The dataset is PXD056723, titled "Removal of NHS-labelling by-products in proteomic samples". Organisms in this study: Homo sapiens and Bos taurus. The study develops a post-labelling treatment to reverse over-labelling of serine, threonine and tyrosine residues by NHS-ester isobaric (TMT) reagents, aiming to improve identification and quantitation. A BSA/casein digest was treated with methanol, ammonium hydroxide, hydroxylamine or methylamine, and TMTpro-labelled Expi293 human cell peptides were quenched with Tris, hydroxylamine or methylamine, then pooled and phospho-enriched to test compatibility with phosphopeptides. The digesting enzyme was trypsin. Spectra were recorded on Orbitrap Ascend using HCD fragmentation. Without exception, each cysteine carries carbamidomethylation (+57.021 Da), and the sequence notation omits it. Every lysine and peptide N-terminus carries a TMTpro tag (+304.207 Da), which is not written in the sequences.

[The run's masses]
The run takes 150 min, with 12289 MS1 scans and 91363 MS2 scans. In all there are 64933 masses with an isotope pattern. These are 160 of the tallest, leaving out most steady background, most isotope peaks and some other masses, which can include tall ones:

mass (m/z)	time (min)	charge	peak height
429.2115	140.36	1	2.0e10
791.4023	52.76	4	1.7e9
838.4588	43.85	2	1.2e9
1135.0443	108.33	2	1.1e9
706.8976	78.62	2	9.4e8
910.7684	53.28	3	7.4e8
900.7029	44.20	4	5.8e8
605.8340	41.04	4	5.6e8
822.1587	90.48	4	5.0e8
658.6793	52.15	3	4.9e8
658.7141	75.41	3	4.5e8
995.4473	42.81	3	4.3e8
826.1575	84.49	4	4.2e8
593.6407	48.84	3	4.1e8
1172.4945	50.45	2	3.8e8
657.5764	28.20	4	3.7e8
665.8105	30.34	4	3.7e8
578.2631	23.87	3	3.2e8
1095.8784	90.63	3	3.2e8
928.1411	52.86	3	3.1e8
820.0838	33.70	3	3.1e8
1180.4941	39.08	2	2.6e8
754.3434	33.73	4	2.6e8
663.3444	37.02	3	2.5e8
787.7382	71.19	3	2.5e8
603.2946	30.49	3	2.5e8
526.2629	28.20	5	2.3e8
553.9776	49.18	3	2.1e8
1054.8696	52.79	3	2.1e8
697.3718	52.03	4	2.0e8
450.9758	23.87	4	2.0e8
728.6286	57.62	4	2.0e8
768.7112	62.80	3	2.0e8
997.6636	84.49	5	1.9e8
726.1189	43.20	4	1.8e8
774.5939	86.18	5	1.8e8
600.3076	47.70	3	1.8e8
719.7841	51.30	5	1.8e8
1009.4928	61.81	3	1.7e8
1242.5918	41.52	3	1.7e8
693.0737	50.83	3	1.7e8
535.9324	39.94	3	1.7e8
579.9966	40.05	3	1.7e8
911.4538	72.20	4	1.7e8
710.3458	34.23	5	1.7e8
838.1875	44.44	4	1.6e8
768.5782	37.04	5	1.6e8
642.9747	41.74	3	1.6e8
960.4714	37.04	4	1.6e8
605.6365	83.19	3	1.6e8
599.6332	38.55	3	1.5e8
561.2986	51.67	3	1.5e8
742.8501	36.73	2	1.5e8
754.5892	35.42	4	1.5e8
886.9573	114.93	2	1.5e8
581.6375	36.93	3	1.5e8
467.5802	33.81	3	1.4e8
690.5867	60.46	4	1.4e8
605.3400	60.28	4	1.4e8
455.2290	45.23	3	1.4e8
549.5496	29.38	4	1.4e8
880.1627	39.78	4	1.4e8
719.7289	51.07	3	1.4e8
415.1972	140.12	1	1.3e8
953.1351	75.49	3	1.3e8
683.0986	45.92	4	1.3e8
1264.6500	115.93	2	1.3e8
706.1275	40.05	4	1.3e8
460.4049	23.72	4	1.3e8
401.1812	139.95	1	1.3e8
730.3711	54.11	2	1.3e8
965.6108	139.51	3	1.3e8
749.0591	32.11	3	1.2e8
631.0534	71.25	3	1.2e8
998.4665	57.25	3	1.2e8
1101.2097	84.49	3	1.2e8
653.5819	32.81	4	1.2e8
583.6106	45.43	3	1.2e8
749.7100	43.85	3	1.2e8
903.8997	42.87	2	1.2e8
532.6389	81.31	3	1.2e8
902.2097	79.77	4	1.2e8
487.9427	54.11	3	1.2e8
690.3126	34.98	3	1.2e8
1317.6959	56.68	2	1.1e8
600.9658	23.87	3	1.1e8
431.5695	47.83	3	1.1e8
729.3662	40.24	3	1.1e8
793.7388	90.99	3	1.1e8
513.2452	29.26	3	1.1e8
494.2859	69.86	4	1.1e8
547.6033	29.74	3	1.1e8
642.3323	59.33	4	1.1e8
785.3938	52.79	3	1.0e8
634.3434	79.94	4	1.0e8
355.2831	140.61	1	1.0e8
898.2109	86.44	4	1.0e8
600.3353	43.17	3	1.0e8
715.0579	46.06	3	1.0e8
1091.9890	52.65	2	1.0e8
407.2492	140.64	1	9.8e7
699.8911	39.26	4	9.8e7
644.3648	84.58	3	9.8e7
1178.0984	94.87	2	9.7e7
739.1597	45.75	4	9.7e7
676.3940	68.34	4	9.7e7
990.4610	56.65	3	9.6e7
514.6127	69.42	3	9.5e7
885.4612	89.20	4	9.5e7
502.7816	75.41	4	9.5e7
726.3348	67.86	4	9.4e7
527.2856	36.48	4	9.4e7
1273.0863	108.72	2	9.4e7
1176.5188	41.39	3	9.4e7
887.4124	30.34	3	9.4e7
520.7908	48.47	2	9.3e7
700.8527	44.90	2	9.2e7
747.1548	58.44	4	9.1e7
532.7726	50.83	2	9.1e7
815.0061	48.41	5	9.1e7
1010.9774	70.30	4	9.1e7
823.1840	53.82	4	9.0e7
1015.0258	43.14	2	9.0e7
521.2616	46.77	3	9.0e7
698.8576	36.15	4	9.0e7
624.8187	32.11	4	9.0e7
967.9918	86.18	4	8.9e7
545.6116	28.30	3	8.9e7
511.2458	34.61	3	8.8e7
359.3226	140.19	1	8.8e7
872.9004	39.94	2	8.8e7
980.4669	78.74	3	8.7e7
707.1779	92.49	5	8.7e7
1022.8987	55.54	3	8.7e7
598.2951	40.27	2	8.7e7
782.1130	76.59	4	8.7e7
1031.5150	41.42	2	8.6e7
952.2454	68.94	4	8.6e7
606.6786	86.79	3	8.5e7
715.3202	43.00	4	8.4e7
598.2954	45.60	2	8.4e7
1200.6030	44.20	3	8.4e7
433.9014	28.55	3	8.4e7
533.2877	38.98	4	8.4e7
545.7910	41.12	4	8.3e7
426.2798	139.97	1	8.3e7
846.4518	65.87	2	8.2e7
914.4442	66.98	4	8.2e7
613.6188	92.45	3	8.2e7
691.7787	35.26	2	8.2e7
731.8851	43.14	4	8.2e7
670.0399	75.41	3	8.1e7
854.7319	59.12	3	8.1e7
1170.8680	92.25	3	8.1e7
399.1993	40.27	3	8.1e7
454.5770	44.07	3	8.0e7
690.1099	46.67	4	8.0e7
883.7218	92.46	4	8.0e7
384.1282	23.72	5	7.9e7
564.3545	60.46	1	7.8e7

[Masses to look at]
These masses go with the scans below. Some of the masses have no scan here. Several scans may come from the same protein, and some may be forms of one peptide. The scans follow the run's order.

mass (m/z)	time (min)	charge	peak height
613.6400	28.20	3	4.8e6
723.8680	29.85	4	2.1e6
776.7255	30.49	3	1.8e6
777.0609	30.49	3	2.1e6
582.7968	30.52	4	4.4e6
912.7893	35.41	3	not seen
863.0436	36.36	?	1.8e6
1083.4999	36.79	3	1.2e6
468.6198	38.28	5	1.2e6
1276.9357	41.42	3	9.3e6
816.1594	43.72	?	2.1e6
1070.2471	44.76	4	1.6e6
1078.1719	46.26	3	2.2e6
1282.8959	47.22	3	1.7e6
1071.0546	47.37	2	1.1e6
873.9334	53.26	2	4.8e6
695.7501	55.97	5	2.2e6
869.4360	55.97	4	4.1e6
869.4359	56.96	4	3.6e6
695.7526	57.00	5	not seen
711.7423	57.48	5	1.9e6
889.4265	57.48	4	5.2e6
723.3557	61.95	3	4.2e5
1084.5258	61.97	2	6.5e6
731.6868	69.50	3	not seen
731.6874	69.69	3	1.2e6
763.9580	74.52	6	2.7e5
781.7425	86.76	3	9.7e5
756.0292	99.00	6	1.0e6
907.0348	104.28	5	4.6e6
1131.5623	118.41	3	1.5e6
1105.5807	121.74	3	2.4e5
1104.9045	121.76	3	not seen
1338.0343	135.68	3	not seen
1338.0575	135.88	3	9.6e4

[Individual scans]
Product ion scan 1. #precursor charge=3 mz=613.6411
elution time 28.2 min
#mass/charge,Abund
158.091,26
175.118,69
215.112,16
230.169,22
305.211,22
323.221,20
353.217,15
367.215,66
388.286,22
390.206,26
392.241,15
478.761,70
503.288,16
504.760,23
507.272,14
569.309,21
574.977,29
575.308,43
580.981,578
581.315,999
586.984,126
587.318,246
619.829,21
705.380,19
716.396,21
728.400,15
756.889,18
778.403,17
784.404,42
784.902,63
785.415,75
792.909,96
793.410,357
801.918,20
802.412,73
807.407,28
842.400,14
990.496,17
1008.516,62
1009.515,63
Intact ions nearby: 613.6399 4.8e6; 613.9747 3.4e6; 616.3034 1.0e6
Best candidate: SAGGRPGS(+79.97)GPQLGTGR
Conf.: 0.90
From: PDZ domain-containing protein GIPC1 (GIPC1, O14908)
What each peak is: y1-NH3 (158.09), y1 (175.12), y2-NH3 (215.11), whole tag (305.21), b5++ (367.22), y4 (390.21), b1 (392.24), b8-H3PO4++ (478.76), y5 (503.29), y11-H3PO4++ (504.76), b9-H3PO4++ (507.27), parent-H3PO4+++ (580.98), parent-H3PO4+++ isotope (581.32), b11-H3PO4++ (619.83), b5-NH3 (716.40), y7 (728.40), y8 (785.42), y11-H3PO4 (1008.52), y11-H3PO4 isotope (1009.52)

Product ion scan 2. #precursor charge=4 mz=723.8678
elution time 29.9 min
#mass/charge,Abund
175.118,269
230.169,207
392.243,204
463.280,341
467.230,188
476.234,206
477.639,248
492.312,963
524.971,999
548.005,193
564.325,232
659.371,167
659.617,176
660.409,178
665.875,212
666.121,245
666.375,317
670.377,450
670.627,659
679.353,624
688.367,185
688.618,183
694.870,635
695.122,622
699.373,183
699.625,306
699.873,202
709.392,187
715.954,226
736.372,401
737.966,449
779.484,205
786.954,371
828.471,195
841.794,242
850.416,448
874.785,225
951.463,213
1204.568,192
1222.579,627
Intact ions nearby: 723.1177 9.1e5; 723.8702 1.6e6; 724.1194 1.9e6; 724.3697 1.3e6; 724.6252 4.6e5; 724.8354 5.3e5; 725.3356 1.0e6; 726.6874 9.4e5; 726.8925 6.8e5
Best candidate: SATDGNTSTT(+79.97)PPTS(+79.97)AKKR
Conf.: 0.70
Alternatives: SATDGNTSTT(+79.97)PPT(+79.97)SAKKR (0.20)
From: Cullin-4B (CUL4B, Q13620)
What each peak is for the leading candidate: y1 (175.12), b1 (392.24), b2 (463.28), y8+++ (524.97), b3 (564.33), b4 (679.35), parent-H3PO4++++ (699.37), parent-H3PO4++++ isotope (699.63), parent-H3PO4++++ 2nd isotope (699.87), b5 (736.37), y8-H3PO4++ (737.97), y8++ (786.95), y9-H3PO4++ (828.47), b6 (850.42), b7 (951.46), b10-H3PO4 (1222.58)

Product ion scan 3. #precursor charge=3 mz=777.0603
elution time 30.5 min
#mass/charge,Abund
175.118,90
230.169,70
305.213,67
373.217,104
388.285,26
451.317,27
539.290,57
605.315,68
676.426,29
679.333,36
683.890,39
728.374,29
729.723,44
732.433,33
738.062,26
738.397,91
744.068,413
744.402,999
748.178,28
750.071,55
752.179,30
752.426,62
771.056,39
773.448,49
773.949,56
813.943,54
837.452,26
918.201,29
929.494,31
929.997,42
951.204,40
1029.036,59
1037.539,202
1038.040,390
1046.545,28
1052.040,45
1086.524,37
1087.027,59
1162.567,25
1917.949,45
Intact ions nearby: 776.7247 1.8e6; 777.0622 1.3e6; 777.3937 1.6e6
Best candidate: NADSEIKHSTPS(+79.97)PTR at M+1
Conf.: 0.35
Alternatives: NADSEIKHST(+79.97)PSPTR at M+1 (0.35); NADSEIKHS(+79.97)TPSPTR at M+1 (0.15)
From: E3 SUMO-protein ligase RanBP2 (RANBP2, P49792)
What each peak is for the leading candidate: y1 (175.12), whole tag (305.21), y3 (373.22), y5-H3PO4 (539.29), b3 (605.32), b7++ (683.89), parent-H3PO4+++ (744.07), parent-H3PO4+++ isotope (744.40), b8++ (752.43), parent-NH3+++ (771.06), b10-H2O++ (837.45), b12-H3PO4++ (929.49), b12-H3PO4++ isotope (930.00)

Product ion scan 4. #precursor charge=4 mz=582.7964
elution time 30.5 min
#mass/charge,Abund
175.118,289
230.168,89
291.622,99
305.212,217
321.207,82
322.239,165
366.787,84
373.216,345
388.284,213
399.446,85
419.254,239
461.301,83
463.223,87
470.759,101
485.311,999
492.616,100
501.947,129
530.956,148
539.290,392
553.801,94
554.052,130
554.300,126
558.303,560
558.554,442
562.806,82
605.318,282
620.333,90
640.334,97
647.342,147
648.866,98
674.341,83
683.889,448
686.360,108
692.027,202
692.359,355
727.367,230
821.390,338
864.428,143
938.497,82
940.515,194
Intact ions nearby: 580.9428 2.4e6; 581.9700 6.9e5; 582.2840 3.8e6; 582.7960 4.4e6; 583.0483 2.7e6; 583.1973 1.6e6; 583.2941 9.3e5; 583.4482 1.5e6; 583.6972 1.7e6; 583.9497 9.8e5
Best candidate: NADSEIKHSTPS(+79.97)PTR
Conf.: 0.95
From: E3 SUMO-protein ligase RanBP2 (RANBP2, P49792)
What each peak is: y1 (175.12), whole tag (305.21), y3 (373.22), b1 (419.25), b8+++ (501.95), b9+++ (530.96), y5-H3PO4 (539.29), parent-H3PO4++++ (558.30), parent-H3PO4++++ isotope (558.55), b3 (605.32), y6-H3PO4 (640.33), y9-H3PO4++ (648.87), b4-H2O (674.34), b7++ (683.89), y7-H3PO4 (727.37), b5 (821.39), y8-H3PO4 (864.43)

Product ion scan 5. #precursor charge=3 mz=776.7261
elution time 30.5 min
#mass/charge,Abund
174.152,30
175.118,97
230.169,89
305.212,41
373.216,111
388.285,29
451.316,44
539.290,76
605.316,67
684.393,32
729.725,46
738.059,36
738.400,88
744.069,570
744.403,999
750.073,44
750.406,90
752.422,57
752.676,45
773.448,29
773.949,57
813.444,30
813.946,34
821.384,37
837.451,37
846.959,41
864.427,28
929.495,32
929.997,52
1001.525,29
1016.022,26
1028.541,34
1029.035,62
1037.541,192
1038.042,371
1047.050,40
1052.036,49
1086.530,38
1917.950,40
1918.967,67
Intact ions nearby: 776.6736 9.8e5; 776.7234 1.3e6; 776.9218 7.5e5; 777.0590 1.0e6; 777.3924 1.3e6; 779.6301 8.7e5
Best candidate: NADSEIKHSTPS(+79.97)PTR
Conf.: 0.40
Alternatives: NADSEIKHST(+79.97)PSPTR (0.35); NADSEIKHS(+79.97)TPSPTR (0.20)
From: E3 SUMO-protein ligase RanBP2 (RANBP2, P49792)
What each peak is for the leading candidate: y1 (175.12), whole tag (305.21), y3 (373.22), y5-H3PO4 (539.29), b3 (605.32), parent-H3PO4+++ (744.07), parent-H3PO4+++ isotope (744.40), b8++ (752.42), y12-H3PO4++ (813.44), y12-H3PO4++ isotope (813.95), b5 (821.38), b10-H2O++ (837.45), y8-H3PO4 (864.43), b12-H3PO4++ (929.50), b12-H3PO4++ isotope (930.00), b14-H3PO4++ (1028.54), b14-H3PO4++ isotope (1029.04)

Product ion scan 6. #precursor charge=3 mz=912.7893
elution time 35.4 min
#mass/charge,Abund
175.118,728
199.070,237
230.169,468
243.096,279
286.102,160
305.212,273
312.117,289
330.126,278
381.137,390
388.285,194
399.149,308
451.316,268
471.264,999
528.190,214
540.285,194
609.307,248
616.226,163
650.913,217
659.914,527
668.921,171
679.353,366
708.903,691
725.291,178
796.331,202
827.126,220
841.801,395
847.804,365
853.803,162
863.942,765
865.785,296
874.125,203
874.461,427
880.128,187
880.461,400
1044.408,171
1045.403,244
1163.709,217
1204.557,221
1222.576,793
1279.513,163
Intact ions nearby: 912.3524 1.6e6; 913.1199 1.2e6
Best candidate: SATDGNT(+79.97)STTPPTS(+79.97)AKK
Conf.: 0.15
Alternatives: SATDGNTS(+79.97)TTPPTS(+79.97)AKK (0.15); SATDGNTSTT(+79.97)PPTS(+79.97)AKK (0.10)
From: Cullin-4B (CUL4B, Q13620), if the peptide is right
What each peak is for the leading candidate: whole tag (305.21), y1 (451.32), y7-H3PO4++ (659.91), b4 (679.35), y7++ (708.90), parent-H3PO4+++ (880.13), parent-H3PO4+++ isotope (880.46), b10-H3PO4 (1222.58)

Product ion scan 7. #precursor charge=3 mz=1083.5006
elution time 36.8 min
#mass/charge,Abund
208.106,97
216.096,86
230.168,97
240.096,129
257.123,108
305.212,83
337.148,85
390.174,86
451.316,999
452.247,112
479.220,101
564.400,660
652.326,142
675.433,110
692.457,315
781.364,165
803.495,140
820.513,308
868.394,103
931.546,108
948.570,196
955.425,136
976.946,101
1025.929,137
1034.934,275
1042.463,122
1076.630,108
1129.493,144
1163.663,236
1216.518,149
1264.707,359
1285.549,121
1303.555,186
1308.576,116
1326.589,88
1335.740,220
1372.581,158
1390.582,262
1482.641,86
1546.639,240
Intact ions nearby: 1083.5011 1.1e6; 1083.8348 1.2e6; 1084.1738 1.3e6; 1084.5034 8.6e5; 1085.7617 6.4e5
Best candidate: M(+15.99)AEESSSSSSSSS(+79.97)PTAATSQQQQLK
Conf.: 0.85
Alternatives: M(+15.99)AEESSSSSSSS(+79.97)SPTAATSQQQQLK (0.10)
From: Cullin-4B (CUL4B, Q13620)
What each peak is for the leading candidate: int(SQ) (216.10), int(QQ) (257.12), whole tag (305.21), y1 (451.32), b1 (452.25), y2 (564.40), b3 (652.33), y3-NH3 (675.43), y3 (692.46), b4 (781.36), y4-NH3 (803.50), y4 (820.51), b5 (868.39), y5-NH3 (931.55), y5 (948.57), b6 (955.43), b7 (1042.46), y6 (1076.63), b8 (1129.49), y7 (1163.66), b9 (1216.52), y8 (1264.71), b10-H2O (1285.55), b10 (1303.56), b11-CH4SO (1326.59), y9 (1335.74), b11-H2O (1372.58), b11 (1390.58), b13-H3PO4 (1546.64)

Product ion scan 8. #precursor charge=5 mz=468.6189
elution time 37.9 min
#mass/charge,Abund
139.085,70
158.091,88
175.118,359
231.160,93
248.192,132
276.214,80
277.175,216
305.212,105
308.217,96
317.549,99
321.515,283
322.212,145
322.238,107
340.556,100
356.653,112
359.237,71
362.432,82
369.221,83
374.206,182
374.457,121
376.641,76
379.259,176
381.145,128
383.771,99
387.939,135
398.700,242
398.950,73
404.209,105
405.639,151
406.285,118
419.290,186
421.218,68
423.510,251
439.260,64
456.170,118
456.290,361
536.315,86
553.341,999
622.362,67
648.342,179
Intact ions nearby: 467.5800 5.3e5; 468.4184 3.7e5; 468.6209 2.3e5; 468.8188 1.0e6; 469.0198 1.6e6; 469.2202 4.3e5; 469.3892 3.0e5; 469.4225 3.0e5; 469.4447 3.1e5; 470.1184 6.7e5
Best candidate: SSSACMFSQEM(+15.99)YGPPALR
Conf.: 0.40
Alternatives: SSSACM(+15.99)FSQEMYGPPALR (0.20)
From: E3 SUMO-protein ligase RanBP2 (RANBP2, P49792), if the peptide is right
What each peak is for the leading candidate: y1-NH3 (158.09), y1 (175.12), y5++ (277.18), whole tag (305.21), y3 (359.24), y4-NH3 (439.26), y4 (456.29), y5-NH3 (536.32), y5 (553.34)

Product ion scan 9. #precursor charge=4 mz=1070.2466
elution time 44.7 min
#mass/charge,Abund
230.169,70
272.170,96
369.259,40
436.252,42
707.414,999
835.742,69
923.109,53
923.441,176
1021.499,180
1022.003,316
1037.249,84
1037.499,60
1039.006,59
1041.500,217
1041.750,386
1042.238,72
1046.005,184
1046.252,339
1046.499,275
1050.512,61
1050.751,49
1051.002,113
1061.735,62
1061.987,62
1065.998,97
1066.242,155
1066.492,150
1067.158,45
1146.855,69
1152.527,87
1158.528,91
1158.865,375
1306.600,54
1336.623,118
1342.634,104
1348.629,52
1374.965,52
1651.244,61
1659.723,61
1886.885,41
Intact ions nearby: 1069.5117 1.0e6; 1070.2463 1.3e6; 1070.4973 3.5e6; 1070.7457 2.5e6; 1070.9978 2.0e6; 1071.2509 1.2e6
Best candidate: unassigned

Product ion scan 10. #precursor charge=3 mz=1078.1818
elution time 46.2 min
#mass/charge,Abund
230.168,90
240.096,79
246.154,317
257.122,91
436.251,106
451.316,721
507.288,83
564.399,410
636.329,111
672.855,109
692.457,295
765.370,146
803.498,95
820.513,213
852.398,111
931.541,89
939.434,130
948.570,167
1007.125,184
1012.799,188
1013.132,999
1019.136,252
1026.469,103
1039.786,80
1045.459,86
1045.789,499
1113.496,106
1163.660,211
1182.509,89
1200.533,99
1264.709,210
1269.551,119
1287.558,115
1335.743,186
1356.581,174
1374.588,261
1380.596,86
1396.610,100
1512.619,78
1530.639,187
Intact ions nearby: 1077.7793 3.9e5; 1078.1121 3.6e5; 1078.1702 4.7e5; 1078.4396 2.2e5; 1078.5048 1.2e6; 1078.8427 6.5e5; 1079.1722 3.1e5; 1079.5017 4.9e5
Relative to scan 7, this peptide measures about 15.96 Da lighter. Shared peaks include scan 7's y1, y2, y3, y4, y5, y7, y8 and y9.
Best candidate: MAEESSSSSSSSS(+79.97)PTAATSQQQQLK
Conf.: 0.75
Alternatives: MAEESSSSSSSS(+79.97)SPTAATSQQQQLK (0.10)
From: Cullin-4B (CUL4B, Q13620)
What each peak is for the leading candidate: int(QQ) (257.12), b1 (436.25), y1 (451.32), b2 (507.29), y2 (564.40), b3 (636.33), y3 (692.46), b4 (765.37), y4 (820.51), b5 (852.40), y5-NH3 (931.54), b6 (939.43), y5 (948.57), b7 (1026.47), b8 (1113.50), y7 (1163.66), b9-H2O (1182.51), b9 (1200.53), y8 (1264.71), b10-H2O (1269.55), b10 (1287.56), y9 (1335.74), b11-H2O (1356.58), b11 (1374.59), b13-H3PO4 (1530.64)

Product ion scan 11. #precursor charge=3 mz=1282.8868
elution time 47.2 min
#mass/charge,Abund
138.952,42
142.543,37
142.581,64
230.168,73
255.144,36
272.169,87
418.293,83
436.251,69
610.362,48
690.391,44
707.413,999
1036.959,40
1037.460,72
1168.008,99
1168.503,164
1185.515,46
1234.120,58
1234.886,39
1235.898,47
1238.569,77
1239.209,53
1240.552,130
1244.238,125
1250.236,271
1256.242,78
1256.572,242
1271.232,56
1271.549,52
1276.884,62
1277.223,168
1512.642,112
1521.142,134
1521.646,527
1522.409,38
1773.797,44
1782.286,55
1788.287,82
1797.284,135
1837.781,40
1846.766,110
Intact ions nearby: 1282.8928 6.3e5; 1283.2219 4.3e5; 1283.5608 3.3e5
Best candidate: LNSSSSSSSN(+0.98)SSNEREDFDS(+79.97)TSSSSSTPPLQPR
Conf.: 0.15
Alternatives: LNSSSSSSSNSSNEREDFDSTSSSSST(+79.97)PPLQPR at M+1 (0.15)
From: Cullin-4B (CUL4B, Q13620), if the peptide is right
What each peak is for the leading candidate: y2-NH3 (255.14), y2 (272.17), b1 (418.29), int(PPLQ) (436.25), y5 (610.36), y6-NH3 (690.39), y6 (707.41), b17++ (1037.46), b19++ (1168.50), b10-H2O (1238.57), parent-H3PO4+++ (1250.24), b10 (1256.57), parent-H2O+++ (1276.88), parent-NH3+++ (1277.22), b27-H3PO4++ (1521.65), y16 (1773.80)

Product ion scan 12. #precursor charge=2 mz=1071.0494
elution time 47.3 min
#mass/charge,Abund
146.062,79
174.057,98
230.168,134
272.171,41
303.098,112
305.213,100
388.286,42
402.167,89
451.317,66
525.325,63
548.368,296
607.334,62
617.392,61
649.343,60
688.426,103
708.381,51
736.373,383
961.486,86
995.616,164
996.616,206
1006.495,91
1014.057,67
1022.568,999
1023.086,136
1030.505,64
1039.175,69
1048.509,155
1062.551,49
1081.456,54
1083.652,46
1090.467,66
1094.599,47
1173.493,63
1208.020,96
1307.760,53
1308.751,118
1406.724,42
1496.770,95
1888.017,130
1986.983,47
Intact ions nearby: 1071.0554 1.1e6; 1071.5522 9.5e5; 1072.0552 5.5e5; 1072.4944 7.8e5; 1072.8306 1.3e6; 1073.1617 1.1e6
Best candidate: SNTEPQSPPIAS(+79.97)PK
Conf.: 0.99
From: TATA element modulatory factor (TMF1, P82094)
What each peak is: whole tag (305.21), y1 (451.32), y2 (548.37), b3 (607.33), y3-H3PO4 (617.39), y4-H3PO4 (688.43), a4 (708.38), b4 (736.37), b6 (961.49), y7-H3PO4 (995.62), b7-H2O (1030.51), b7 (1048.51), parent-NH3++ (1062.55), y10-H3PO4 (1307.76)

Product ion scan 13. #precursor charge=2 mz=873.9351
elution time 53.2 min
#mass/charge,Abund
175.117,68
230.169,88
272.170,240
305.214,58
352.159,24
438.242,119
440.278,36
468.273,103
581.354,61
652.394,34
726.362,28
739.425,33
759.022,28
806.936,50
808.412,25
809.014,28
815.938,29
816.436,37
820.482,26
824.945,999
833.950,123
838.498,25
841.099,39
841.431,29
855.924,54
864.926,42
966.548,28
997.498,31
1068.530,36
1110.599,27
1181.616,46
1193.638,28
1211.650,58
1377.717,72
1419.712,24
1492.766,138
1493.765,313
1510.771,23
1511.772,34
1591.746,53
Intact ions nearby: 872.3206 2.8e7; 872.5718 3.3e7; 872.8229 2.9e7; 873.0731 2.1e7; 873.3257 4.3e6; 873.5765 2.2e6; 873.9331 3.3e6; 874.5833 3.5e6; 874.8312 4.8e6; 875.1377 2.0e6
Best candidate: YIASVQGSTPS(+79.97)PR
Conf.: 0.99
From: E3 SUMO-protein ligase RanBP2 (RANBP2, P49792)
What each peak is: y1 (175.12), y2 (272.17), whole tag (305.21), y4-H3PO4 (438.24), a1 (440.28), b1 (468.27), b2 (581.35), b3 (652.39), b4 (739.43), b5-H2O (820.48), parent-H3PO4++ (824.95), b5 (838.50), parent-H2O++ (864.93), b6 (966.55), y10-H3PO4 (997.50), y11-H3PO4 (1068.53), b8 (1110.60), y12-H3PO4 (1181.62), b9-H2O (1193.64), b9 (1211.65), b11-H3PO4 (1377.72)

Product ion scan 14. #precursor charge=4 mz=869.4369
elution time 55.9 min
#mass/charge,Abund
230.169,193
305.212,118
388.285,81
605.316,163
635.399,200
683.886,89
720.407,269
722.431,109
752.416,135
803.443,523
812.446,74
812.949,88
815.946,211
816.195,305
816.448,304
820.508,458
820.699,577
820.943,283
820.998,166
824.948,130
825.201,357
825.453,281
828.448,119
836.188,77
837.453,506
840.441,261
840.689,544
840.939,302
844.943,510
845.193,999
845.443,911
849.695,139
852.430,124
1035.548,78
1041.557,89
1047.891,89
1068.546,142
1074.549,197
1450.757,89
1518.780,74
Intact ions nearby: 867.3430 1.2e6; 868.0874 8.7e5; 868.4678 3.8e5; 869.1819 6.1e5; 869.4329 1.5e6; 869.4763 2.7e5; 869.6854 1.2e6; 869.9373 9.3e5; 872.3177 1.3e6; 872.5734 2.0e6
Best candidate: NADSEIKHST(+79.97)PS(+79.97)PTRYSLSPSK
Conf.: 0.85
From: E3 SUMO-protein ligase RanBP2 (RANBP2, P49792)
What each peak is: whole tag (305.21), b3 (605.32), y3 (635.40), b7++ (683.89), y10++ (720.41), y4 (722.43), b8++ (752.42), y12-H3PO4++ (803.44), b10-H3PO4++ (837.45), parent-H3PO4++++ (844.94), parent-H3PO4++++ isotope (845.19), parent-H3PO4++++ 2nd isotope (845.44), y12++ (852.43)

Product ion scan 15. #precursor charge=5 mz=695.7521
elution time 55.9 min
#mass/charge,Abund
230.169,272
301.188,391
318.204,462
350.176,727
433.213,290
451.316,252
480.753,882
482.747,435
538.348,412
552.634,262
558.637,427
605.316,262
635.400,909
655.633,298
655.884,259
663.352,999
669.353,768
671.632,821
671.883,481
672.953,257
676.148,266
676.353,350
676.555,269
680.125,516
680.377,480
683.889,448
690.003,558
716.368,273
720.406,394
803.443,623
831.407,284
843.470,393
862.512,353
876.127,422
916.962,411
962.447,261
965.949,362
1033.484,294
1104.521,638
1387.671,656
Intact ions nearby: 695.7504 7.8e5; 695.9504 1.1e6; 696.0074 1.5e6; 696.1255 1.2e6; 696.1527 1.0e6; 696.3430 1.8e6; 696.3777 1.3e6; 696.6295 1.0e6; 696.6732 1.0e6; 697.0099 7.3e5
Best candidate: NADSEIKHST(+79.97)PS(+79.97)PTRYSLSPSK
Conf.: 0.45
Alternatives: NADSEIKHS(+79.97)TPS(+79.97)PTRYSLSPSK (0.20); NADSEIKHST(+79.97)PSPTRYSLS(+79.97)PSK (0.10)
From: E3 SUMO-protein ligase RanBP2 (RANBP2, P49792), if the peptide is right
What each peak is for the leading candidate: y3++ (318.20), y1 (451.32), y2 (538.35), b3 (605.32), y3 (635.40), y9++ (671.88), parent-H3PO4^5 (676.15), parent-H3PO4^5 isotope (676.35), parent-H3PO4^5 2nd isotope (676.56), b7++ (683.89), y10++ (720.41), y12-H3PO4++ (803.44)

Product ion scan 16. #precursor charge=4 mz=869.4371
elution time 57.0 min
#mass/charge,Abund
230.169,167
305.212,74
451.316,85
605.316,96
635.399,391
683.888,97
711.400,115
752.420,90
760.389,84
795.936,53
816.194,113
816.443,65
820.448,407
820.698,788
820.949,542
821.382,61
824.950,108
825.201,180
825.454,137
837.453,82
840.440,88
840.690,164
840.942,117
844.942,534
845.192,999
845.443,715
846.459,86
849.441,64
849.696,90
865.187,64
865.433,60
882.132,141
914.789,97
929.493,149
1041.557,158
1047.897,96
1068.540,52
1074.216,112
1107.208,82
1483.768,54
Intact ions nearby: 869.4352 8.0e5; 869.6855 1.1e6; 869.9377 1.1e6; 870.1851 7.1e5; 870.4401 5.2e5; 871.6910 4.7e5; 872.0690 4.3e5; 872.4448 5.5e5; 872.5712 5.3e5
Same precursor as scan 14. A modification may sit on another residue here, which would move the fragments between the two sites. Shared peaks include that scan's b3, b7++, b8++ and y3.
Best candidate: NADSEIKHSTPS(+79.97)PTRYSLS(+79.97)PSK
Conf.: 0.65
Alternatives: NADSEIKHSTPS(+79.97)PTRYS(+79.97)LSPSK (0.10); NADSEIKHST(+79.97)PSPTRYSLS(+79.97)PSK (0.05)
From: E3 SUMO-protein ligase RanBP2 (RANBP2, P49792), if the peptide is right
What each peak is for the leading candidate: whole tag (305.21), y1 (451.32), b3 (605.32), y3 (635.40), b7++ (683.89), y10-H3PO4++ (711.40), b8++ (752.42), y10++ (760.39), b9++ (795.94), b5 (821.38), b10-H2O++ (837.45), parent-H3PO4++++ (844.94), parent-H3PO4++++ isotope (845.19), parent-H3PO4++++ 2nd isotope (845.44), b10++ (846.46), b12-H3PO4++ (929.49)

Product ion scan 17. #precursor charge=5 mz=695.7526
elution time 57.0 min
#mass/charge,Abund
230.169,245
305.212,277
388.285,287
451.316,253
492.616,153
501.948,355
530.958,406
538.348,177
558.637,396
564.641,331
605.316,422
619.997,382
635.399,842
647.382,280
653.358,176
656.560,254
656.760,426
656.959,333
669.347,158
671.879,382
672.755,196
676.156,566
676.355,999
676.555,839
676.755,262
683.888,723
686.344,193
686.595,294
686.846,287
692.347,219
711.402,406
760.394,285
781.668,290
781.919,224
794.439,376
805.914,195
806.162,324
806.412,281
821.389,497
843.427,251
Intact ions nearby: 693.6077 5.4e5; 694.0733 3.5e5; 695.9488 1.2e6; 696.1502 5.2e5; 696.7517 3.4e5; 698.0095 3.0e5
Same neutral mass as scan 14, in a different charge state. A modification may sit on another residue here, which would move the fragments between the two sites. Recurring here: that scan's b3, b7++ and y3.
Best candidate: NADSEIKHSTPS(+79.97)PTRYSLS(+79.97)PSK
Conf.: 0.75
Alternatives: NADSEIKHSTPS(+79.97)PTRYS(+79.97)LSPSK (0.05)
From: E3 SUMO-protein ligase RanBP2 (RANBP2, P49792)
What each peak is for the leading candidate: whole tag (305.21), y1 (451.32), b8+++ (501.95), b9+++ (530.96), y2 (538.35), b10+++ (564.64), b3 (605.32), y3 (635.40), parent-H3PO4^5 (676.16), parent-H3PO4^5 isotope (676.36), parent-H3PO4^5 2nd isotope (676.56), parent-H3PO4^5 3rd isotope (676.76), b7++ (683.89), b4 (692.35), y10-H3PO4++ (711.40), y10++ (760.39), b5 (821.39), y12-H3PO4++ (843.43)

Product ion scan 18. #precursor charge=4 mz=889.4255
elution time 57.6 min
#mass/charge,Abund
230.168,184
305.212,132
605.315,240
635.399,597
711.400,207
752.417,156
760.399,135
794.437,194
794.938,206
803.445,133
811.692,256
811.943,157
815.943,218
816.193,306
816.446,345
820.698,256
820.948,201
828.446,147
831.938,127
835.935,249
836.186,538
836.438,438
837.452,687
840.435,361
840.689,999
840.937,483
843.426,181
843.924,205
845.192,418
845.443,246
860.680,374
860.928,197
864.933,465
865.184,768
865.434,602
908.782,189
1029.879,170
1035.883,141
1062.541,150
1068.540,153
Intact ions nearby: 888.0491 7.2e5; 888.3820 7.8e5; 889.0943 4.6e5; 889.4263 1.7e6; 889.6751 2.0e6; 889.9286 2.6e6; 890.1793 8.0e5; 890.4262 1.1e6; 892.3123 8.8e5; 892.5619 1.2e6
Against scan 14, this peptide measures about 79.95 Da heavier. Shared peaks include that scan's b3, b8++ and y3. Shifted by that mass, divided by the ion's charge: that scan's y10++ to 760.40.
Best candidate: NADSEIKHST(+79.97)PS(+79.97)PTRYSLS(+79.97)PSK
Conf.: 0.65
Alternatives: NADSEIKHST(+79.97)PS(+79.97)PTRYS(+79.97)LSPSK (0.05); NADSEIKHS(+79.97)TPS(+79.97)PTRYSLS(+79.97)PSK (0.05)
From: E3 SUMO-protein ligase RanBP2 (RANBP2, P49792), if the peptide is right
What each peak is for the leading candidate: b3 (605.32), y3 (635.40), y10-H3PO4++ (711.40), b8++ (752.42), y10++ (760.40), b10-H3PO4++ (837.45), y12-H3PO4++ (843.43), y12-H3PO4++ isotope (843.92), parent-H3PO4++++ (864.93), parent-H3PO4++++ isotope (865.18), parent-H3PO4++++ 2nd isotope (865.43), b14-H3PO4++ (1068.54)

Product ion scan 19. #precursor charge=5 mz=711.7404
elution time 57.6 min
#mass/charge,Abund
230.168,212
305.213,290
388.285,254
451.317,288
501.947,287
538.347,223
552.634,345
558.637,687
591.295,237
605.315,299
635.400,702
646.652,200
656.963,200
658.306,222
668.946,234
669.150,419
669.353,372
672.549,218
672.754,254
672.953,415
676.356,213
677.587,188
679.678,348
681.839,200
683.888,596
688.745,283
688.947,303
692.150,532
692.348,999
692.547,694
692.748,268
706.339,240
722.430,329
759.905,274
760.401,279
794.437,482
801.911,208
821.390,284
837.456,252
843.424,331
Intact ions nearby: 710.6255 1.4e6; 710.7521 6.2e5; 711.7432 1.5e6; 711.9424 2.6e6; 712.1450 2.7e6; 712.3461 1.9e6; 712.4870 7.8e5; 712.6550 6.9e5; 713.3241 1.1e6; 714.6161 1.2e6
Best candidate: NADSEIKHST(+79.97)PS(+79.97)PTRYS(+79.97)LSPSK
Conf.: 0.30
Alternatives: NADSEIKHST(+79.97)PS(+79.97)PTRY(+79.97)SLSPSK (0.15); NADSEIKHS(+79.97)TPS(+79.97)PTRYS(+79.97)LSPSK (0.10); NADSEIKHST(+79.97)PS(+79.97)PT(+79.97)RYSLSPSK (0.10)
From: E3 SUMO-protein ligase RanBP2 (RANBP2, P49792), if the peptide is right
What each peak is for the leading candidate: whole tag (305.21), y1 (451.32), b8+++ (501.95), y2 (538.35), b10+++ (591.30), b3 (605.32), y3 (635.40), b7++ (683.89), parent-H3PO4^5 (692.15), b4 (692.35), y4 (722.43), b5 (821.39), b10-H3PO4++ (837.46), y12-H3PO4++ (843.42)

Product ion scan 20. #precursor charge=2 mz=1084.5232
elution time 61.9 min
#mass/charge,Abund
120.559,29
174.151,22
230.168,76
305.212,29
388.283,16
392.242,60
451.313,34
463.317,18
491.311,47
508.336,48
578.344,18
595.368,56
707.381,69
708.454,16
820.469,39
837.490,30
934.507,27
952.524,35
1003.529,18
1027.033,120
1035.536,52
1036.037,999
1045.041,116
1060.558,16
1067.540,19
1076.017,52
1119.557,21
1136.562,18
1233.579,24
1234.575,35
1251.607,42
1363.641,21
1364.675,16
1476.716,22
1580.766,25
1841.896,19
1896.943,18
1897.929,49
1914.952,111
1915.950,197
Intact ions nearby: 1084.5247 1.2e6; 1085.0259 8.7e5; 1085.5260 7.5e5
Best candidate: SVSEINS(+79.97)DDELSGK
Conf.: 0.99
From: TATA element modulatory factor (TMF1, P82094)
What each peak is: whole tag (305.21), b1 (392.24), y1 (451.31), a2 (463.32), b2 (491.31), y2 (508.34), b3 (578.34), y3 (595.37), b4 (707.38), y4 (708.45), b5 (820.47), y5 (837.49), b6 (934.51), y6 (952.52), b7-H3PO4 (1003.53), parent-H3PO4++ (1035.54), y7 (1067.54), parent-NH3++ (1076.02), y8-H3PO4 (1136.56), b9-H3PO4 (1233.58), b9-H3PO4 isotope (1234.58)

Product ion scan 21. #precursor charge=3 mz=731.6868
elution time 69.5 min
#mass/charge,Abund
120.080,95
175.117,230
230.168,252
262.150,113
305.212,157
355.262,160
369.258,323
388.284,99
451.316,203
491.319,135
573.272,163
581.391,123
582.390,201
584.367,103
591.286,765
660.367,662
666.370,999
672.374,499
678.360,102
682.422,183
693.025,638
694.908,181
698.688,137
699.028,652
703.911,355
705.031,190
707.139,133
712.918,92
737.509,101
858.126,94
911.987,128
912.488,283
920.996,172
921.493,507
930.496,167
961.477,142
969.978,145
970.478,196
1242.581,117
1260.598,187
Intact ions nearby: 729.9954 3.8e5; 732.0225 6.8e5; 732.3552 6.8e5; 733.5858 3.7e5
Best candidate: KPFSVSS(+79.97)T(+79.97)PTMSR
Conf.: 0.35
Alternatives: KPFSVS(+79.97)ST(+79.97)PTMSR (0.35); KPFSVS(+79.97)S(+79.97)TPTMSR (0.20)
From: TATA element modulatory factor (TMF1, P82094)
What each peak is for the leading candidate: immonium F (120.08), y1 (175.12), y2 (262.15), whole tag (305.21), b1++ (369.26), b3++ (491.32), y5-H2O (573.27), b5++ (584.37), y5 (591.29), parent-H3PO4+++ (699.03), b1 (737.51)

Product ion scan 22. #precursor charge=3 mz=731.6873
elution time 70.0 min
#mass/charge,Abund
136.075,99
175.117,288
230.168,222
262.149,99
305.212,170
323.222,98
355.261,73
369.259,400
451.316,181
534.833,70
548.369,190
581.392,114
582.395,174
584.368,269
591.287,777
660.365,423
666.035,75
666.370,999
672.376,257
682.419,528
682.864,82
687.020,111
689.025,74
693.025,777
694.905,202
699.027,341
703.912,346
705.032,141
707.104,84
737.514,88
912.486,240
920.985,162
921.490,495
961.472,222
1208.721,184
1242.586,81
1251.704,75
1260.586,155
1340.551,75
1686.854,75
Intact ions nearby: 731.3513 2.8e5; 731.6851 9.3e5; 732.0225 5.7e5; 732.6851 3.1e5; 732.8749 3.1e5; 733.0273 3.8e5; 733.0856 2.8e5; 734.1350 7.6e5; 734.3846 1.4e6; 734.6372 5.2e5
Best candidate: KPFSVSS(+79.97)T(+79.97)PTMSR
Conf.: 0.45
Alternatives: KPFSVS(+79.97)ST(+79.97)PTMSR (0.35); KPFSVS(+79.97)S(+79.97)TPTMSR (0.20)
From: TATA element modulatory factor (TMF1, P82094)
What each peak is for the leading candidate: y1 (175.12), y2 (262.15), whole tag (305.21), b1++ (369.26), b4++ (534.83), b5++ (584.37), y5 (591.29), parent-H3PO4+++ (699.03), b1 (737.51)

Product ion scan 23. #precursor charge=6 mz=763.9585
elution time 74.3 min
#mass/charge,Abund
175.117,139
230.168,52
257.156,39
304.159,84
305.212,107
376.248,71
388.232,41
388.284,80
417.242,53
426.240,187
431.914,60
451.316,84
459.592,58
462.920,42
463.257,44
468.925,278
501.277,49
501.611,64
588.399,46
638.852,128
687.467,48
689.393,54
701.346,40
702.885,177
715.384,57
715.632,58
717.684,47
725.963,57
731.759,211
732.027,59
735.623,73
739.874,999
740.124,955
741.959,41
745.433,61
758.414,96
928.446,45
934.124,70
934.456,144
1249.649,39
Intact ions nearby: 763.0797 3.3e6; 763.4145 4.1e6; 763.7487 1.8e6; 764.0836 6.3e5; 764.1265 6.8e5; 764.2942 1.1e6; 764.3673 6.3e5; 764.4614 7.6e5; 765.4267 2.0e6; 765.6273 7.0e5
Best candidate: not identified

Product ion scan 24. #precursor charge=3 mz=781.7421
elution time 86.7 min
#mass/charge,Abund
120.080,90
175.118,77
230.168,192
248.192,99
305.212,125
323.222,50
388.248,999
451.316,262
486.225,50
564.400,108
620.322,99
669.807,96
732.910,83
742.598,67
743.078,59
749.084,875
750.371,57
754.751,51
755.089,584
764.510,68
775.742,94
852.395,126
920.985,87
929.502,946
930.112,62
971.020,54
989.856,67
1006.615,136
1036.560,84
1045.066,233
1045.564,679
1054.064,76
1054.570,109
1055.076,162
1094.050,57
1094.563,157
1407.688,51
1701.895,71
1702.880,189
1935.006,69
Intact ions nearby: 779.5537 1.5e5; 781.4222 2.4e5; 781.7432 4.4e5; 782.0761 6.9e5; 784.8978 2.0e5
Best candidate: T(+79.97)PPRWAEDQNSLLK
Conf.: 0.90
From: E3 SUMO-protein ligase RanBP2 (RANBP2, P49792) (or a close relative)
What each peak is: whole tag (305.21), y1 (451.32), b1 (486.23), y2 (564.40), b8-H3PO4++ (620.32), parent-H3PO4+++ (749.08), y4 (764.51), parent-H2O+++ (775.74), y13-NH3++ (920.99), y13++ (929.50), y6 (1006.62)

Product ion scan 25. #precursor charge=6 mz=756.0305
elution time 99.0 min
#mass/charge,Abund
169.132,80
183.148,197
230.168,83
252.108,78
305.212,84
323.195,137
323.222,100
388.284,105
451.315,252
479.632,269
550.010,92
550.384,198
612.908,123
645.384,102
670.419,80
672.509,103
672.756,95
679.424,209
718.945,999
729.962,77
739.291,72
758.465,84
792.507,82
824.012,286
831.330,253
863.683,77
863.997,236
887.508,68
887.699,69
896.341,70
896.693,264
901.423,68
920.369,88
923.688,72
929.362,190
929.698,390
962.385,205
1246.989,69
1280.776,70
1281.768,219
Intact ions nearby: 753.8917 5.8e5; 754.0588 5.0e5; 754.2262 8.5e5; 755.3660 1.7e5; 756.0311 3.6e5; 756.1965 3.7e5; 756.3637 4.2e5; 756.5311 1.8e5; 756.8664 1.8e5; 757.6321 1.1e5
Best candidate: NHETDGGS(+79.97)AHGDDDDDGPHFEPVVPLPDKIEVK
Conf.: 0.85
From: E3 SUMO-protein ligase RanBP2 (RANBP2, P49792)
What each peak is: whole tag (305.21), y1 (451.32), y7+++ (479.63), y2 (550.38), y5++ (612.91), int(PDK) (645.38), y6++ (670.42), y3 (679.42), y7++ (718.95), int(LPDK) (758.47), y4 (792.51), y9++ (824.01), int(PDKIE) (887.51), b22+++ (896.34), b5 (901.42), b23+++ (929.36), b23+++ isotope (929.70), b24+++ (962.39)

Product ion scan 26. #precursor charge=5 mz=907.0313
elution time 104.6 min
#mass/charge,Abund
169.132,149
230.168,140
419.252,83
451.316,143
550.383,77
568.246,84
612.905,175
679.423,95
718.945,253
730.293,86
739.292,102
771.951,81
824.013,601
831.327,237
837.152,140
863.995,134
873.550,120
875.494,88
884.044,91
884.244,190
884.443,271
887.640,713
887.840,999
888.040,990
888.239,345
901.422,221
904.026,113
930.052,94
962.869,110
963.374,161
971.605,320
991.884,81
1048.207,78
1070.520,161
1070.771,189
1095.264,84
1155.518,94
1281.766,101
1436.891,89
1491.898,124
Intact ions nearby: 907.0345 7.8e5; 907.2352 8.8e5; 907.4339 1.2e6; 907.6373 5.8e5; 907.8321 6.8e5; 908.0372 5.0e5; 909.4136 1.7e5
Same neutral mass as scan 25, at another charge, but 6 min later. Recurring here: that scan's b5, y1, y2, y3, y5++, y7++ and y9++.
Best candidate: NHETDGGS(+79.97)AHGDDDDDGPHFEPVVPLPDKIEVK
Conf.: 0.85
From: E3 SUMO-protein ligase RanBP2 (RANBP2, P49792)
What each peak is: b1 (419.25), y1 (451.32), y2 (550.38), y5++ (612.91), y3 (679.42), y7++ (718.95), b19+++ (771.95), y9++ (824.01), y17+++ (837.15), y10++ (873.55), y18+++ (875.49), b5 (901.42), b16-H3PO4++ (962.87), b16-H3PO4++ isotope (963.37), y12++ (971.61), b9-H3PO4 (1155.52), y7 (1436.89)

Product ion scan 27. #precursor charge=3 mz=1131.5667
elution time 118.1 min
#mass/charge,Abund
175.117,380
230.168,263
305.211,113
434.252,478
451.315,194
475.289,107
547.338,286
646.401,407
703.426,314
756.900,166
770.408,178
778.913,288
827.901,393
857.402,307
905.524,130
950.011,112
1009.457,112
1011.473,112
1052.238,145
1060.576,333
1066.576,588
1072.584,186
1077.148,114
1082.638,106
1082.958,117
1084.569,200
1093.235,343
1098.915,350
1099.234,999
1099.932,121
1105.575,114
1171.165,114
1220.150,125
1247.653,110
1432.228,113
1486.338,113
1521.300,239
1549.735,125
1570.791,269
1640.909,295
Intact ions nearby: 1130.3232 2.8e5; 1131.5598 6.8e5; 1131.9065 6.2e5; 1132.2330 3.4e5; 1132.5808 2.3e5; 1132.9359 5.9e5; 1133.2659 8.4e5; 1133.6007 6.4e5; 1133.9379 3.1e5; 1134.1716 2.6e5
Best candidate: ELVGPPLAETVFT(+79.97)PKTS(+79.97)PENVQDR
Conf.: 0.65
Alternatives: ELVGPPLAET(+79.97)VFTPKTS(+79.97)PENVQDR (0.15); ELVGPPLAETVFT(+79.97)PKT(+79.97)SPENVQDR (0.05)
From: E3 SUMO-protein ligase RanBP2 (RANBP2, P49792)
What each peak is for the leading candidate: y1 (175.12), whole tag (305.21), b1 (434.25), b2 (547.34), b3 (646.40), b4 (703.43), y11-H3PO4++ (778.91), y11++ (827.90), y7 (857.40), parent-H3PO4+++ (1098.92), b13-H3PO4 (1640.91)

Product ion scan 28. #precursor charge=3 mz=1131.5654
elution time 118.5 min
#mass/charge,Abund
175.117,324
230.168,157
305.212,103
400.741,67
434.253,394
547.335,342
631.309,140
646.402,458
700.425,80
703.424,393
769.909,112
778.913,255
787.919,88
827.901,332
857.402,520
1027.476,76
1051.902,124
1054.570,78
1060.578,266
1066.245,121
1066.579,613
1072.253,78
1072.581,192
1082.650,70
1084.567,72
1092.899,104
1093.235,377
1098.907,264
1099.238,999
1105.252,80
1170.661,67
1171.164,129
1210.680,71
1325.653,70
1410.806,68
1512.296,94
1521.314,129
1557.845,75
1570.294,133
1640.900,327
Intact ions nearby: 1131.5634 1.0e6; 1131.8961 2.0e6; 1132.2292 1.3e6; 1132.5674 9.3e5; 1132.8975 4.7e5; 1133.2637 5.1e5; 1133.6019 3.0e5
Best candidate: ELVGPPLAETVFT(+79.97)PKTS(+79.97)PENVQDR
Conf.: 0.80
Alternatives: ELVGPPLAETVFT(+79.97)PKT(+79.97)SPENVQDR (0.05)
From: E3 SUMO-protein ligase RanBP2 (RANBP2, P49792)
What each peak is for the leading candidate: y1 (175.12), whole tag (305.21), b1 (434.25), b2 (547.34), y5 (631.31), b3 (646.40), b4 (703.42), y11-H3PO4++ (778.91), y11++ (827.90), y7 (857.40), y9-H3PO4 (1027.48), parent-H3PO4+++ (1098.91), parent-H3PO4+++ isotope (1099.24), b9 (1210.68), b11 (1410.81), b13-H3PO4 (1640.90)

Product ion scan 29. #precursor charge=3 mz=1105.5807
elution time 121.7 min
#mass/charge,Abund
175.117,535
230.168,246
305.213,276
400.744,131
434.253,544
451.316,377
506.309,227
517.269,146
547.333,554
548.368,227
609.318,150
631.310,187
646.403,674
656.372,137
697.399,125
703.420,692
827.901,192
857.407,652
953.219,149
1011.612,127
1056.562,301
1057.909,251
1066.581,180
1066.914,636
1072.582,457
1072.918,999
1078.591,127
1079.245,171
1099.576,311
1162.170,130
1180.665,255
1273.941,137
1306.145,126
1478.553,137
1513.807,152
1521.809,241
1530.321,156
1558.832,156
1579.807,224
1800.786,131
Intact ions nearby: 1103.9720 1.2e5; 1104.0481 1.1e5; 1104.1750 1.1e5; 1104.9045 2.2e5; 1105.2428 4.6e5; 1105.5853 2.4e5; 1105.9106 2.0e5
Best candidate: ELVGPPLAETVFTPKTS(+79.97)PENVQDR at M+2
Conf.: 0.80
Alternatives: ELVGPPLAETVFTPKT(+79.97)SPENVQDR at M+2 (0.05)
From: E3 SUMO-protein ligase RanBP2 (RANBP2, P49792)
What each peak is for the leading candidate: y1 (175.12), whole tag (305.21), b1 (434.25), y4 (517.27), b2 (547.33), int(PPLAET) (609.32), y5 (631.31), b3 (646.40), b4 (703.42), y11++ (827.90), y7 (857.41)

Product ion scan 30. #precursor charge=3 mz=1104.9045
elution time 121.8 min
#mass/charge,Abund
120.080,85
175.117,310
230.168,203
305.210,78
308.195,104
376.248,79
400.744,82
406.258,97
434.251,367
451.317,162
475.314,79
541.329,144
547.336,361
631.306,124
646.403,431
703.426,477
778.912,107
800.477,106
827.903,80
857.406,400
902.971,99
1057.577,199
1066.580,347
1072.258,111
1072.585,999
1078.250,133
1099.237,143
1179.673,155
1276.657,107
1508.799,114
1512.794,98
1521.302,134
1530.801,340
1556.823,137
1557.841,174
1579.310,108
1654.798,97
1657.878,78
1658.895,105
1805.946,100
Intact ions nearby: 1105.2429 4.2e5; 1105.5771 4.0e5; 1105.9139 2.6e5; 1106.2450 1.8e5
Best candidate: ELVGPPLAETVFTPKTS(+79.97)PENVQDR
Conf.: 0.80
Alternatives: ELVGPPLAETVFTPKT(+79.97)SPENVQDR (0.05)
From: E3 SUMO-protein ligase RanBP2 (RANBP2, P49792)
What each peak is for the leading candidate: immonium F (120.08), y1 (175.12), whole tag (305.21), int(PPL) (308.20), a1 (406.26), b1 (434.25), b2 (547.34), y5 (631.31), b3 (646.40), b4 (703.43), y11-H3PO4++ (778.91), b5 (800.48), y11++ (827.90), y7 (857.41), y13-H3PO4++ (902.97), parent-H3PO4+++ (1072.26), parent-NH3+++ (1099.24), b17-H3PO4++ (1179.67), y11-H3PO4 (1556.82), y11 (1654.80), y12-H3PO4 (1657.88), y12-H3PO4 isotope (1658.90)

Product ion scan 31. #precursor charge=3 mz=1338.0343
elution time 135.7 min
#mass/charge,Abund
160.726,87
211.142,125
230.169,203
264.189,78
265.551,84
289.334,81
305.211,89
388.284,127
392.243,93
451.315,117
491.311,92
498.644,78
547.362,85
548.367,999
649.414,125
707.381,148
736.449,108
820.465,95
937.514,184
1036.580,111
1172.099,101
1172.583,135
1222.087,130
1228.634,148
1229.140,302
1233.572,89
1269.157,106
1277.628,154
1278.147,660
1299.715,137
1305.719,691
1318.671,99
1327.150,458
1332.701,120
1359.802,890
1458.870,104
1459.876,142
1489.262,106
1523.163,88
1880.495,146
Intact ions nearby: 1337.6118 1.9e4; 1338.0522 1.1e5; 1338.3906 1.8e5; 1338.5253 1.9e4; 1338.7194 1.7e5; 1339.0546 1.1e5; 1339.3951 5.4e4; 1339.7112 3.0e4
Relative to scan 20, this peptide measures about 1844.05 Da heavier. Recurring here: scan 20's b1, b2, b4, b5 and y1.
Best candidate: SVSEINS(+79.97)DDELSGKGYALVPIIVNSSTPK
Conf.: 0.95
From: TATA element modulatory factor (TMF1, P82094)
What each peak is: int(PI) (211.14), whole tag (305.21), b1 (392.24), y1 (451.32), b2 (491.31), y2 (548.37), y3 (649.41), b4 (707.38), y4 (736.45), b5 (820.47), y6 (937.51), y7 (1036.58), b17-H3PO4++ (1172.10), b18-H3PO4++ (1228.63), b18-H3PO4++ isotope (1229.14), b9-H3PO4 (1233.57), b18++ (1277.63), b19++ (1327.15), y10 (1359.80), y11 (1458.87), y11 isotope (1459.88)

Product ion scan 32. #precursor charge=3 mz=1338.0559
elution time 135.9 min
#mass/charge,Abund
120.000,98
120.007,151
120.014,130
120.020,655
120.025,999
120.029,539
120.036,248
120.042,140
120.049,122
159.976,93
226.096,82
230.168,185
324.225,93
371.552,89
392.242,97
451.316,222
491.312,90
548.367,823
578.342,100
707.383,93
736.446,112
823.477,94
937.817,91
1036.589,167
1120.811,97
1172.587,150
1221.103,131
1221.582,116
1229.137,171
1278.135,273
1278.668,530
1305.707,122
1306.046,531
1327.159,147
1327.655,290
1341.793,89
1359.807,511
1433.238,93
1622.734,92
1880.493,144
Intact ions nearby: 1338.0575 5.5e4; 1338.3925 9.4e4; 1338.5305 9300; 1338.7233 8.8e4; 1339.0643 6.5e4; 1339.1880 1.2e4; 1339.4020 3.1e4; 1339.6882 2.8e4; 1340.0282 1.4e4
Same precursor as scan 31 and at about the same time. Recurring here: that scan's b2, b4, b19++, y1, y2, y4, y7 and y10.
Best candidate: SVSEINS(+79.97)DDELSGKGYALVPIIVNSSTPK
Conf.: 0.65
Alternatives: SVSEINSDDELS(+79.97)GKGYALVPIIVNSSTPK (0.10); SVSEINSDDELSGKGY(+79.97)ALVPIIVNSSTPK (0.10)
From: TATA element modulatory factor (TMF1, P82094)
What each peak is for the leading candidate: int(PII) (324.23), b1 (392.24), y1 (451.32), b2 (491.31), y2 (548.37), b3 (578.34), b4 (707.38), y4 (736.45), y5 (823.48), y7 (1036.59), b19++ (1327.16), b19++ isotope (1327.66), y10-H2O (1341.79), y10 (1359.81)

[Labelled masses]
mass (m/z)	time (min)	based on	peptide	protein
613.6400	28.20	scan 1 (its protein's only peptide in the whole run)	SAGGRPGS(+79.97)GPQLGTGR	GIPC1 (rests on one peptide)
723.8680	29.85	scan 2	SATDGNTSTT(+79.97)PPTS(+79.97)AKKR (site uncertain)	CUL4B
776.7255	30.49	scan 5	NADSEIKHSTPS(+79.97)PTR (site uncertain)	RANBP2
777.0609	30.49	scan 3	NADSEIKHSTPS(+79.97)PTR at M+1 (site uncertain)	RANBP2
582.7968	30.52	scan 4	NADSEIKHSTPS(+79.97)PTR	RANBP2
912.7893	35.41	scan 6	SATDGNT(+79.97)STTPPTS(+79.97)AKK (only a guess)	CUL4B, if the peptide is right
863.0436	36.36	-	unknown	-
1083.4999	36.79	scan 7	M(+15.99)AEESSSSSSSSS(+79.97)PTAATSQQQQLK (site uncertain)	CUL4B
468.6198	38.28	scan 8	SSSACMFSQEM(+15.99)YGPPALR (only a guess)	RANBP2, if the peptide is right
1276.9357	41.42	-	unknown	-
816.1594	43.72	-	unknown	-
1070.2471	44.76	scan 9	unknown	-
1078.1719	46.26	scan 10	MAEESSSSSSSSS(+79.97)PTAATSQQQQLK (site uncertain)	CUL4B
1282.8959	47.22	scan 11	LNSSSSSSSN(+0.98)SSNEREDFDS(+79.97)TSSSSSTPPLQPR (only a guess)	CUL4B, if the peptide is right
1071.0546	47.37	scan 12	SNTEPQSPPIAS(+79.97)PK	TMF1
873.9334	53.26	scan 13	YIASVQGSTPS(+79.97)PR	RANBP2
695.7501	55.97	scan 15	NADSEIKHST(+79.97)PS(+79.97)PTRYSLSPSK (only a guess)	RANBP2, if the peptide is right
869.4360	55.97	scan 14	NADSEIKHST(+79.97)PS(+79.97)PTRYSLSPSK	RANBP2
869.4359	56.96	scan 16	NADSEIKHSTPS(+79.97)PTRYSLS(+79.97)PSK (uncertain)	RANBP2, if the peptide is right
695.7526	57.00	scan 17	NADSEIKHSTPS(+79.97)PTRYSLS(+79.97)PSK (site uncertain)	RANBP2
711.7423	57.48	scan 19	NADSEIKHST(+79.97)PS(+79.97)PTRYS(+79.97)LSPSK (only a guess)	RANBP2, if the peptide is right
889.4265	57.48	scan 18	NADSEIKHST(+79.97)PS(+79.97)PTRYSLS(+79.97)PSK (uncertain)	RANBP2, if the peptide is right
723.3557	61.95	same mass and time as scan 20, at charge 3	SVSEINS(+79.97)DDELSGK	TMF1
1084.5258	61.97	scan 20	SVSEINS(+79.97)DDELSGK	TMF1
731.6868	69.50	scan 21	KPFSVSS(+79.97)T(+79.97)PTMSR (site uncertain)	TMF1
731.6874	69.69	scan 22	KPFSVSS(+79.97)T(+79.97)PTMSR (site uncertain)	TMF1
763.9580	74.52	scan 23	unknown	-
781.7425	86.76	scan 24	T(+79.97)PPRWAEDQNSLLK	RANBP2 (or a close relative)
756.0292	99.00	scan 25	NHETDGGS(+79.97)AHGDDDDDGPHFEPVVPLPDKIEVK	RANBP2
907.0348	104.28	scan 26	NHETDGGS(+79.97)AHGDDDDDGPHFEPVVPLPDKIEVK	RANBP2
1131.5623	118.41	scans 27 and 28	ELVGPPLAETVFT(+79.97)PKTS(+79.97)PENVQDR (site uncertain)	RANBP2
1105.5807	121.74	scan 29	ELVGPPLAETVFTPKTS(+79.97)PENVQDR at M+2 (site uncertain)	RANBP2
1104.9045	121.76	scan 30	ELVGPPLAETVFTPKTS(+79.97)PENVQDR (site uncertain)	RANBP2
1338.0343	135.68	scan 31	SVSEINS(+79.97)DDELSGKGYALVPIIVNSSTPK	TMF1
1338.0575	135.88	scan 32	SVSEINS(+79.97)DDELSGKGYALVPIIVNSSTPK (site uncertain)	TMF1

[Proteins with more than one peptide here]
- Scans 2, 7 and 10: 2 peptides of Cullin-4B (CUL4B, Q13620). These scans cover residues 40-57 and 134-158 of its 913 residues. Scans 6 and 11 may belong here too.
- Scans 3, 4, 5, 13, 14, 17, 24, 25, 26, 27, 28, 29 and 30: 6 peptides of E3 SUMO-protein ligase RanBP2 (RANBP2, P49792). These scans cover residues 11-23, 770-791, 799-812, 1153-1185 and 1384-1407 of its 3224 residues. 1 of the peptides could also come from a close relative. Scans 8, 15, 16, 18 and 19 may belong here too.
- Scans 12, 20, 21, 22, 31 and 32: 4 peptides of TATA element modulatory factor (TMF1, P82094). These scans cover residues 66-79, 338-366 and 922-934 of its 1093 residues.